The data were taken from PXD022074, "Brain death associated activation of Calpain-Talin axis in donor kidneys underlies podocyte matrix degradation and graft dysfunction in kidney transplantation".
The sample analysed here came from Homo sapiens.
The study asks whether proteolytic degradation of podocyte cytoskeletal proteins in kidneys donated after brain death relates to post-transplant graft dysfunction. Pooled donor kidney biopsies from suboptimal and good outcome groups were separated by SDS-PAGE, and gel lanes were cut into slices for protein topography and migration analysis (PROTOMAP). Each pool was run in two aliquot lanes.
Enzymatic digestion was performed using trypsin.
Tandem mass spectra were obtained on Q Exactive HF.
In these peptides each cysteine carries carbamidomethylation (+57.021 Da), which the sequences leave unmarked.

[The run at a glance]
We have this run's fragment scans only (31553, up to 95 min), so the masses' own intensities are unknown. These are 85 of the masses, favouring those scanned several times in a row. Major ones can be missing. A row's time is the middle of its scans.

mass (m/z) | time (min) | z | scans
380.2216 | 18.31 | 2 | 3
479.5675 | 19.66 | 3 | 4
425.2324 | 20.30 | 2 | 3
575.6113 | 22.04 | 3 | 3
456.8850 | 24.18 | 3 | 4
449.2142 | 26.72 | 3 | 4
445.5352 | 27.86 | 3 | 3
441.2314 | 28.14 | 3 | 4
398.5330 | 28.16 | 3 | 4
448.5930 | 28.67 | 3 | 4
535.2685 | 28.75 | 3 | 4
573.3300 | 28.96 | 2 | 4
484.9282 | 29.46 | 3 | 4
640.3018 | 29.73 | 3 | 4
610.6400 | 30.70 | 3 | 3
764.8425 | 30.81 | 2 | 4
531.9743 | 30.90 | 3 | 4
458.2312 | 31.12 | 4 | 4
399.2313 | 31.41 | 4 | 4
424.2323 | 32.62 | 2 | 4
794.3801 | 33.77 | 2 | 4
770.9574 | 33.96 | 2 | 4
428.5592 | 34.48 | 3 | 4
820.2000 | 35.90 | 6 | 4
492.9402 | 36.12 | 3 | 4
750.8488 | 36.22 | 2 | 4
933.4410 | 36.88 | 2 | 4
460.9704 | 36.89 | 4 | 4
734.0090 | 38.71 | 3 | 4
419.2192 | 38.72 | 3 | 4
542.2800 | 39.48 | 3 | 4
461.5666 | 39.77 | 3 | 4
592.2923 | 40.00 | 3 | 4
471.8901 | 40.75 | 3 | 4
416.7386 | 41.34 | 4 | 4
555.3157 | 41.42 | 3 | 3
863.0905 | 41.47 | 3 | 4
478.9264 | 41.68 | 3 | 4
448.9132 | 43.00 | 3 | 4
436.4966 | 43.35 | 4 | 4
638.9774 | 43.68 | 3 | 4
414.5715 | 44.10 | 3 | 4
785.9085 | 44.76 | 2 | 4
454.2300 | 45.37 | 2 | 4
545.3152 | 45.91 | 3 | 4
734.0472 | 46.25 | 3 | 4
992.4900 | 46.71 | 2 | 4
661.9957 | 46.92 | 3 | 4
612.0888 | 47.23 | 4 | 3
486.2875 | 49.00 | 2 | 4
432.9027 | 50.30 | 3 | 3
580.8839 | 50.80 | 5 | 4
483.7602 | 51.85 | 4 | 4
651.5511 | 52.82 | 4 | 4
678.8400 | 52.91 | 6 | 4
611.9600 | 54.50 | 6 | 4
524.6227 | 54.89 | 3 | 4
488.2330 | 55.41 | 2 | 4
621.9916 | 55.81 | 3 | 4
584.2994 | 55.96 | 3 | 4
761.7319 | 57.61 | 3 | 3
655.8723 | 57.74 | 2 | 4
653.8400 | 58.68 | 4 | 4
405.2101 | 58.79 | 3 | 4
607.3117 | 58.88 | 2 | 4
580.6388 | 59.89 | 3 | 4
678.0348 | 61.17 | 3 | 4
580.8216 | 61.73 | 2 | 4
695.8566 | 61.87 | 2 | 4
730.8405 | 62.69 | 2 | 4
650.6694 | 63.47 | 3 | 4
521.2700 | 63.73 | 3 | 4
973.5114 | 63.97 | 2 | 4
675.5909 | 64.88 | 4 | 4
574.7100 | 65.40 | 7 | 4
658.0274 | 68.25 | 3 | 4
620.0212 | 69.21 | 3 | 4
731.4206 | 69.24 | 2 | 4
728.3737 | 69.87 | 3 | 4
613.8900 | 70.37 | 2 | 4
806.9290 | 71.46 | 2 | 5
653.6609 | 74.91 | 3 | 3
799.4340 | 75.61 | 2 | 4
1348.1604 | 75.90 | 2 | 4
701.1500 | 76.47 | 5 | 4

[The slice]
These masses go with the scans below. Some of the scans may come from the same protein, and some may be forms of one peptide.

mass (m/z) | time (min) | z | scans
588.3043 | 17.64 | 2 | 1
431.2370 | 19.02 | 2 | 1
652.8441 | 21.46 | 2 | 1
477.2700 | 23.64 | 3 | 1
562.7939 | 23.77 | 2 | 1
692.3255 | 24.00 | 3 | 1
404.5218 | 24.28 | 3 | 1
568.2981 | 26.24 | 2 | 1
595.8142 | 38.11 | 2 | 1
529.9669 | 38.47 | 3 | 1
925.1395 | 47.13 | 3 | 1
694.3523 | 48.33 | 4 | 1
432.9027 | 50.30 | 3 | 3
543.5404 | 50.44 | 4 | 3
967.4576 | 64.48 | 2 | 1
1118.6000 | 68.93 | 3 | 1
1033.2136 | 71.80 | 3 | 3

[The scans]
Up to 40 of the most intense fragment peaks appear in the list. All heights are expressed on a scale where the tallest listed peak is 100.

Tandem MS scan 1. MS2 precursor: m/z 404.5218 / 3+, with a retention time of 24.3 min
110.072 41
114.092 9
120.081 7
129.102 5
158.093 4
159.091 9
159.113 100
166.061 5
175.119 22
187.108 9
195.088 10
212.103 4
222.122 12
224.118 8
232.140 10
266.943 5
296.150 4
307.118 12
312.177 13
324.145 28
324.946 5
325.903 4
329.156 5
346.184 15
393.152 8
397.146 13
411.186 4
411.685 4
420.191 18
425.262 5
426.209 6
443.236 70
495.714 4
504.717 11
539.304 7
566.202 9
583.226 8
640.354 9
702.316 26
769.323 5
Assignment: SVWHGSDPNGR (secure, 99%)
Source protein: Collagen alpha-1(XVIII) chain (COL18A1, P39060)
Assigned peaks: y(1) 175.119; y(2) 232.140; y(3) 346.184; y(4) 443.236; y(4)²⁺ 222.122; y(7) 702.316; y(8)²⁺ 420.191; b(2) 187.108; b(7) 769.323; y(1)-NH3 158.093; y(3)-NH3 329.156; y(4)-NH3 426.209; y(8)-H2O²⁺ 411.186; y(9)-NH3²⁺ 504.717; a(2) 159.113; HG internal 195.088; PN internal 212.103; WH-CO internal 296.150; WH internal 324.145; HGSD internal 397.146; immonium H 110.072; immonium W 159.091; y(8)-H2O²⁺ 13C 411.685

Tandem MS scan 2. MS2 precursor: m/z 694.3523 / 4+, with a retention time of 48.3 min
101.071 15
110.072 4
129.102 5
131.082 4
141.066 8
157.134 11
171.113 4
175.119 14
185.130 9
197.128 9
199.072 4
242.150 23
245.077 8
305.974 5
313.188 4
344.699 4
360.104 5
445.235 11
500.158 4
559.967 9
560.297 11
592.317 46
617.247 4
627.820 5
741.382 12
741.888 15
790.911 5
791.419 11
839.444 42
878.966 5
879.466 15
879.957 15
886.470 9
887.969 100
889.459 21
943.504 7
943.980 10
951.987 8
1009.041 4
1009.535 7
Assignment: GTDN(deam)EVAALQPPVVQLHDSNPYPRR (favoured, 65%); else GTDNEVAALQPPVVQLHDSNPYPRR selected as M+1 (outside chance, 15%)
Source protein: Collagen alpha-1(XVIII) chain (COL18A1, P39060), if the peptide is right
Assigned peaks for the first candidate: y(1) 175.119; y(5)²⁺ 344.699; y(7) 889.459; y(7)²⁺ 445.235; y(10)²⁺ 627.820; y(12)²⁺ 741.382; y(13)²⁺ 790.911; y(14)²⁺ 839.444; y(14)³⁺ 559.967; y(15)²⁺ 887.969; y(15)³⁺ 592.317; y(16)²⁺ 951.987; b(6) 617.247; y(15)-H2O²⁺ 878.966; y(15)-NH3²⁺ 879.466; b(2)-H2O 141.066; b(5)-H2O 500.158; a(2) 131.082; AL-CO internal 157.134; VA internal 171.113; AL internal 185.130; PV internal 197.128; LQ internal 242.150; N(deam)E internal 245.077; ALQ internal 313.188; DN(deam)E internal 360.104; immonium Q 101.071; immonium H 110.072; y(14)³⁺ 13C 560.297; y(12)²⁺ 13C 741.888

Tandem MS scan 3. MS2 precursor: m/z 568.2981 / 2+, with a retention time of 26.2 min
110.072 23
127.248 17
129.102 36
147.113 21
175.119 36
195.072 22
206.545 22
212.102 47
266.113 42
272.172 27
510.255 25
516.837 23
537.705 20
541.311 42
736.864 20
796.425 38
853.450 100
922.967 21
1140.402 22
Assignment: NPAGPSAPATPR (secure, 99%)
Source protein: Sodium- and chloride-dependent GABA transporter 2 (SLC6A13, Q9NSD5)
Assigned peaks: y(1) 175.119; y(2) 272.172; y(5) 541.311; y(8) 796.425; y(9) 853.450; b(2) 212.102; b(3)-NH3 266.113

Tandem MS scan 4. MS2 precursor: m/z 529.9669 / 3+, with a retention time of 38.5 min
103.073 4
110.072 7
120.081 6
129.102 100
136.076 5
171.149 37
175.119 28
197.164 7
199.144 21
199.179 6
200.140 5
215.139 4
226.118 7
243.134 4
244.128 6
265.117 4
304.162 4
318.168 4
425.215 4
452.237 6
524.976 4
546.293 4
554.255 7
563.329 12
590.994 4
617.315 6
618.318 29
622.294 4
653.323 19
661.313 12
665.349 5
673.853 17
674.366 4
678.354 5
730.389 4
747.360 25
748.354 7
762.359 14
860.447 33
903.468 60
Assignment: KLLSDKPQDFQIR (secure, 99%)
Source protein: Dysferlin (DYSF, O75923)
Assigned peaks: y(1) 175.119; y(4) 563.329; y(5) 678.354; y(7) 903.468; y(7)²⁺ 452.237; y(10)²⁺ 617.315; y(11)²⁺ 673.853; y(12)²⁺ 730.389; y(11)-NH3²⁺ 665.349; immonium F 120.081

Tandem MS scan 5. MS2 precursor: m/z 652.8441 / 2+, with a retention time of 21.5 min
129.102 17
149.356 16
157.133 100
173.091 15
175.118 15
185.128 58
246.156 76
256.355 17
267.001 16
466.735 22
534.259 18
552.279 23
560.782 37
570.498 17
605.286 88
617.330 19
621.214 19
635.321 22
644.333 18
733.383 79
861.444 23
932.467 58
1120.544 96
Assignment: ALSTAQKTEEAR (secure, 99%)
Source protein: Golgin subfamily A member 4 (GOLGA4, Q13439)
Assigned peaks: y(1) 175.118; y(2) 246.156; y(5) 605.286; y(6) 733.383; y(7) 861.444; y(8) 932.467; y(8)²⁺ 466.735; y(10) 1120.544; y(10)²⁺ 560.782; y(11)²⁺ 617.330; b(2) 185.128; a(2) 157.133; p-NH3²⁺ 644.333; TA internal 173.091

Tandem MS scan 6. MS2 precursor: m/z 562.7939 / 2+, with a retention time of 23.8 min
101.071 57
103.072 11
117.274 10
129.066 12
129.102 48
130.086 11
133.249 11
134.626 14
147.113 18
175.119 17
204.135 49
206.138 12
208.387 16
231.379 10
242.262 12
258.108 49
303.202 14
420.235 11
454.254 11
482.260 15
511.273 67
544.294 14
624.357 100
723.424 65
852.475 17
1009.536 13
Assignment: GSQEVLGHAAR (secure, 99%)
Source protein: Man(5)GlcNAc(2)-PP-dolichol translocation protein RFT1 (RFT1, Q96AA3)
Assigned peaks: y(1) 175.119; y(4) 454.254; y(5) 511.273; y(6) 624.357; y(7) 723.424; y(8) 852.475; y(9)-NH3²⁺ 482.260; QE internal 258.108; immonium Q 101.071

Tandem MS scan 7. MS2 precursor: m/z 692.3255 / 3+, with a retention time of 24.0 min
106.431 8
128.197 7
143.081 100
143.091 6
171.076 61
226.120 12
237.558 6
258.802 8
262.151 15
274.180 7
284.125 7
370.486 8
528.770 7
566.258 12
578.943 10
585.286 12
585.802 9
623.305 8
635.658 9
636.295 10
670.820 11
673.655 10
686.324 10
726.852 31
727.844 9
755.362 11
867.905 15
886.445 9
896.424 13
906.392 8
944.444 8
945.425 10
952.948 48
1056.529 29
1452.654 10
Assignment: GP(ox)P(ox)GPQGP(ox)P(ox)GP(ox)P(ox)GPSFRHDK (uncertain, 40%)
Source protein: Collagen alpha-1(XVIII) chain (COL18A1, P39060), if the peptide is right
Assigned peaks: y(7) 886.445; y(9) 1056.529; y(9)²⁺ 528.770; y(10)²⁺ 585.286; y(13)²⁺ 726.852; y(14)²⁺ 755.362; y(16)²⁺ 867.905; y(17)²⁺ 896.424; y(18)²⁺ 952.948; b(2) 171.076; b(3) 284.125; b(6) 566.258; b(10) 906.392; y(18)-NH3²⁺ 944.444; a(2) 143.081; p-H2O³⁺ 686.324; PQ internal 226.120

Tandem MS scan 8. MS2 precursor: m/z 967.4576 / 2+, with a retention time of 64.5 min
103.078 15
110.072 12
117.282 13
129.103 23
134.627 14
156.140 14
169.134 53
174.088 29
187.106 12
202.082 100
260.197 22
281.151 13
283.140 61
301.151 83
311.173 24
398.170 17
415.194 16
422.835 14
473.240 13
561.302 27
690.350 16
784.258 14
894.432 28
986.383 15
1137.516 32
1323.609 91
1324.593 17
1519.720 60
Assignment: NSVNPVWNEGFEWDLK (secure, 99%)
Source protein: Dysferlin (DYSF, O75923)
Assigned peaks: y(2) 260.197; y(4) 561.302; y(5) 690.350; y(7) 894.432; y(9) 1137.516; y(10) 1323.609; y(12) 1519.720; b(2) 202.082; b(3) 301.151; b(4) 415.194; y(1)-H2O 129.103; b(3)-H2O 283.140; b(4)-NH3 398.170; a(2) 174.088; SV internal 187.106; VNP internal 311.173

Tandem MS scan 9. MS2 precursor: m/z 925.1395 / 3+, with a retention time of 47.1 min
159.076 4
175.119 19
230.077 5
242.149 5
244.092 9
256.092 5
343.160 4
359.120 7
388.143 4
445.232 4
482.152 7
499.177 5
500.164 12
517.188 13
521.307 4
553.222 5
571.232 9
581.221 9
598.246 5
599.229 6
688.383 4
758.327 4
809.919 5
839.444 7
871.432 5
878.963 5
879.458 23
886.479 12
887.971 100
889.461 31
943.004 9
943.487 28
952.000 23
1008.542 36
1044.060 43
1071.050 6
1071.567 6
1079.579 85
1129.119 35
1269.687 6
Assignment: GTDNEVAALQPPVVQLHDSNPYPRR (secure, 99%)
Source protein: Collagen alpha-1(XVIII) chain (COL18A1, P39060)
Assigned peaks: y(1) 175.119; y(5) 688.383; y(7) 889.461; y(7)²⁺ 445.232; y(14)²⁺ 839.444; y(15)²⁺ 887.971; y(16)²⁺ 952.000; y(17)²⁺ 1008.542; y(18)²⁺ 1044.060; y(19)²⁺ 1079.579; y(20)²⁺ 1129.119; b(2) 159.076; b(4) 388.143; b(5) 517.188; b(8) 758.327; y(15)-H2O²⁺ 878.963; y(15)-NH3²⁺ 879.458; y(16)-NH3²⁺ 943.487; b(3)-H2O 256.092; b(5)-H2O 499.177; b(5)-NH3 500.164; b(6)-H2O 598.246; b(6)-NH3 599.229; DN internal 230.077; LQ internal 242.149; NE internal 244.092; NEV internal 343.160; DNE internal 359.120; PPVVQ internal 521.307

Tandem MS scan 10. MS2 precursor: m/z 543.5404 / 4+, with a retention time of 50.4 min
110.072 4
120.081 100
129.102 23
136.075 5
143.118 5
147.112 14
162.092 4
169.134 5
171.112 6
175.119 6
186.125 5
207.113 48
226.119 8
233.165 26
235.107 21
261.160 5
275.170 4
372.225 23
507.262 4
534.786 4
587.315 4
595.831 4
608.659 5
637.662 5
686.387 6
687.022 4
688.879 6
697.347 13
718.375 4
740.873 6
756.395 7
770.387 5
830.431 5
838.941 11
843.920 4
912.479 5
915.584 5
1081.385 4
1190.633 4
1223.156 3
Assignment: IFSFDGKDVLRHPTWPQK (probable, 90%)
Source protein: Collagen alpha-1(XVIII) chain (COL18A1, P39060)
Assigned peaks: y(1) 147.112; y(2) 275.170; y(3) 372.225; y(6) 756.395; y(11)²⁺ 688.879; y(14)²⁺ 838.941; y(15)²⁺ 912.479; y(15)³⁺ 608.659; y(16)³⁺ 637.662; b(2) 261.160; y(1)-H2O 129.102; y(14)-NH3²⁺ 830.431; a(2) 233.165; GK internal 186.125; FS-CO internal 207.113; PQ internal 226.119; FS internal 235.107; immonium H 110.072; immonium F 120.081

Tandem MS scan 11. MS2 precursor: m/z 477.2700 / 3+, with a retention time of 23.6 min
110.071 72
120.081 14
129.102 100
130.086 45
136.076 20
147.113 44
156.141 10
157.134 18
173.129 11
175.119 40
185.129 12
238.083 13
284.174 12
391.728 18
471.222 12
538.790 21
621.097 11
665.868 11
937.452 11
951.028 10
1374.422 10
Assignment: unknown

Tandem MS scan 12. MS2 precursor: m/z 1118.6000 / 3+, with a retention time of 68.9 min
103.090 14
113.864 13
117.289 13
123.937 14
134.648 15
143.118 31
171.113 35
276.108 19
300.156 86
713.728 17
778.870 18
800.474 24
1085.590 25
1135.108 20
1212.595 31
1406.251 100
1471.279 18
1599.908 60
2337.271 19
Assignment: GLELEPGAGLFVAQAGGADPDKFQGVIAELKVR selected as M+1 (uncertain, 60%)
Source protein: Collagen alpha-1(XVIII) chain (COL18A1, P39060), if the peptide is right
Assigned peaks: y(14) 1599.908; y(14)²⁺ 800.474; y(21)²⁺ 1085.590; y(22)²⁺ 1135.108; y(28)²⁺ 1406.251; b(2) 171.113; b(3) 300.156; a(2) 143.118

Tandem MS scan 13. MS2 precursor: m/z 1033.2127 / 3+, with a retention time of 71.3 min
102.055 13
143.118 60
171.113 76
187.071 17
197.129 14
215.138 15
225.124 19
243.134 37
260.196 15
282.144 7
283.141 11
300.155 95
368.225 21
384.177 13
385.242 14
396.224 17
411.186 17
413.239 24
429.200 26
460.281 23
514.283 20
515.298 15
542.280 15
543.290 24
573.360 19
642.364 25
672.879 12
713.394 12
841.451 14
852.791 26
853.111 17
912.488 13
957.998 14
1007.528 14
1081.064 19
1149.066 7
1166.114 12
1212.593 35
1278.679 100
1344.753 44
Assignment: GLELEPGAGLFVAQAGGADPDKFQGVIAELK (probable, 90%)
Source protein: Collagen alpha-1(XVIII) chain (COL18A1, P39060)
Assigned peaks: y(2) 260.196; y(4) 460.281; y(5) 573.360; y(12) 1344.753; y(12)²⁺ 672.879; y(19)²⁺ 957.998; y(20)²⁺ 1007.528; y(21)²⁺ 1081.064; y(23)²⁺ 1166.114; y(26)²⁺ 1278.679; b(2) 171.113; b(3) 300.155; b(4) 413.239; b(5) 542.280; b(3)-H2O 282.144; a(2) 143.118; a(4) 385.242; a(5) 514.283; AD internal 187.071; LE-CO internal 215.138; LE-H2O internal 225.124; LE internal 243.134; PGAG internal 283.141; PGAGL internal 396.224; PGAGLF internal 543.290; immonium E 102.055

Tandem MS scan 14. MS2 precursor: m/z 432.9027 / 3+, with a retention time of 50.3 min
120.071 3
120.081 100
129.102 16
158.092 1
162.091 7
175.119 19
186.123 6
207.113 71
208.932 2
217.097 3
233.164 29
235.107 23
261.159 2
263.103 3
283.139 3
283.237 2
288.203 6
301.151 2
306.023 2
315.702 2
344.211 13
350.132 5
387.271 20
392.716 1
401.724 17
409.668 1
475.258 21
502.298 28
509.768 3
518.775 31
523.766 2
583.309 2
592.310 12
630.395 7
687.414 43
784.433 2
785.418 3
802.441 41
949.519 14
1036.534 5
Against scan 10, this peptide measures about 874.45 Da lighter. Shared peaks include that scan's b(2). Moved by the same mass, divided by the ion's charge: scan 10's y(14)²⁺ to 401.724 (y(7)²⁺ here), y(15)²⁺ to 475.258 (y(8)²⁺ here).
Assignment: IFSFDGKDVLR (secure, 99%)
Source protein: Collagen alpha-1(XVIII) chain (COL18A1, P39060)
Assigned peaks: y(1) 175.119; y(2) 288.203; y(3) 387.271; y(4) 502.298; y(5) 630.395; y(5)²⁺ 315.702; y(6) 687.414; y(6)²⁺ 344.211; y(7) 802.441; y(7)²⁺ 401.724; y(8)²⁺ 475.258; y(9) 1036.534; y(9)²⁺ 518.775; y(10)²⁺ 592.310; b(2) 261.159; y(1)-NH3 158.092; y(7)-H2O 784.433; y(7)-NH3 785.418; y(7)-H2O²⁺ 392.716; y(9)-H2O²⁺ 509.768; y(10)-H2O²⁺ 583.309; a(2) 233.164; GK internal 186.123; FS-CO internal 207.113; FS-H2O internal 217.097; FS internal 235.107; FD internal 263.103; DGK internal 301.151; SFD internal 350.132; immonium F 120.081

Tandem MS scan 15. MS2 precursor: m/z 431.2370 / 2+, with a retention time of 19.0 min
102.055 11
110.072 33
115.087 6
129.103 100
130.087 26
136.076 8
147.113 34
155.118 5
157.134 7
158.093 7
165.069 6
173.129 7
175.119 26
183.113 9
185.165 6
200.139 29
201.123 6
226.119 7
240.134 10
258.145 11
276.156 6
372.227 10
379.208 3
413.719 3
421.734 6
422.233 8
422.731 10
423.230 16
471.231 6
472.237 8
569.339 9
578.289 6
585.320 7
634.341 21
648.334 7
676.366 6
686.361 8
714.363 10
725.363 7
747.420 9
Assignment: NLTEKEK (secure, 98%)
Source protein: Golgin subfamily A member 4 (GOLGA4, Q13439)
Assigned peaks: y(1) 147.113; y(2) 276.156; y(5) 634.341; y(6) 747.420; y(1)-H2O 129.103; y(1)-NH3 130.087; y(2)-H2O 258.145; a(2) 200.139; p-H2O²⁺ 422.233; p-NH3²⁺ 422.731; immonium E 102.055

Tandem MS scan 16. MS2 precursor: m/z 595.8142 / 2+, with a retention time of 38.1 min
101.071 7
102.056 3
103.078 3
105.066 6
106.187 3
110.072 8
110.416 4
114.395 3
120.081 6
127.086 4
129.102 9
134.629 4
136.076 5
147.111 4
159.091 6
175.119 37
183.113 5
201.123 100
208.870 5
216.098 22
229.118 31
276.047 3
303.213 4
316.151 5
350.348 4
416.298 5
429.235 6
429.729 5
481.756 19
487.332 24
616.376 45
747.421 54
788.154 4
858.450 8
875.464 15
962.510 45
Assignment: DLSQMEALKR (secure, 99%)
Source protein: Dysferlin (DYSF, O75923)
Assigned peaks: y(1) 175.119; y(2) 303.213; y(3) 416.298; y(4) 487.332; y(5) 616.376; y(6) 747.421; y(7) 875.464; y(8) 962.510; y(8)²⁺ 481.756; b(2) 229.118; b(3) 316.151; y(7)-NH3 858.450; y(7)-H2O²⁺ 429.235; y(7)-NH3²⁺ 429.729; a(2) 201.123; SQ internal 216.098; immonium Q 101.071; immonium E 102.056

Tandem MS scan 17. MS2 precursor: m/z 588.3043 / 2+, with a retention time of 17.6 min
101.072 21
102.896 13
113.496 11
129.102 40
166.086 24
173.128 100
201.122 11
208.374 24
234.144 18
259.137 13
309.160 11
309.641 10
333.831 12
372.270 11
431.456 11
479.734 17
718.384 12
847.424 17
Assignment: SLQENKNQSK (probable, 90%)
Source protein: Golgin subfamily A member 4 (GOLGA4, Q13439)
Assigned peaks: y(2) 234.144; y(6) 718.384; y(7) 847.424; b(2) 201.122; y(1)-H2O 129.102; y(8)-NH3²⁺ 479.734; a(2) 173.128; immonium Q 101.072

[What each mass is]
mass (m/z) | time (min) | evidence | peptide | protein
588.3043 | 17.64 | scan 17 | SLQENKNQSK | GOLGA4
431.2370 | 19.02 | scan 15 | NLTEKEK | GOLGA4
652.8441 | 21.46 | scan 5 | ALSTAQKTEEAR | GOLGA4
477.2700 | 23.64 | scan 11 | unknown | -
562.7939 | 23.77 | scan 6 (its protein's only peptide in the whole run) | GSQEVLGHAAR | RFT1 (rests on one peptide)
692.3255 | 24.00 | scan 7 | GP(ox)P(ox)GPQGP(ox)P(ox)GP(ox)P(ox)GPSFRHDK (only a guess) | COL18A1, if the peptide is right
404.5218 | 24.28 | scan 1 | SVWHGSDPNGR | COL18A1
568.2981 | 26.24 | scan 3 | NPAGPSAPATPR | SLC6A13
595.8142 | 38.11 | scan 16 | DLSQMEALKR | DYSF
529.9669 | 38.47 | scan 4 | KLLSDKPQDFQIR | DYSF
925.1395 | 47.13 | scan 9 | GTDNEVAALQPPVVQLHDSNPYPRR | COL18A1
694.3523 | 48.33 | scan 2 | GTDN(deam)EVAALQPPVVQLHDSNPYPRR (uncertain) | COL18A1, if the peptide is right
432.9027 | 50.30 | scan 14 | IFSFDGKDVLR | COL18A1
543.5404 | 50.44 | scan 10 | IFSFDGKDVLRHPTWPQK | COL18A1
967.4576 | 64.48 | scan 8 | NSVNPVWNEGFEWDLK | DYSF
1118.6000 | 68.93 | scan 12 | GLELEPGAGLFVAQAGGADPDKFQGVIAELKVR selected as M+1 (uncertain) | COL18A1, if the peptide is right
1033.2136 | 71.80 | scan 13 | GLELEPGAGLFVAQAGGADPDKFQGVIAELK | COL18A1

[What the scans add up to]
- Scans 1, 9, 10, 13 and 14: 5 peptides of Collagen alpha-1(XVIII) chain (COL18A1, P39060). These scans cover residues 609-639, 1497-1521 and 1671-1699 of its 1754 residues. Scans 2, 7 and 12 may belong here too.
- Scans 4, 8 and 16: 3 peptides of Dysferlin (DYSF, O75923). These scans cover residues 40-55, 211-223 and 1049-1058 of its 2080 residues.
- Scans 5, 15 and 17: 3 peptides of Golgin subfamily A member 4 (GOLGA4, Q13439). These scans cover residues 419-430, 579-588 and 1744-1750 of its 2230 residues.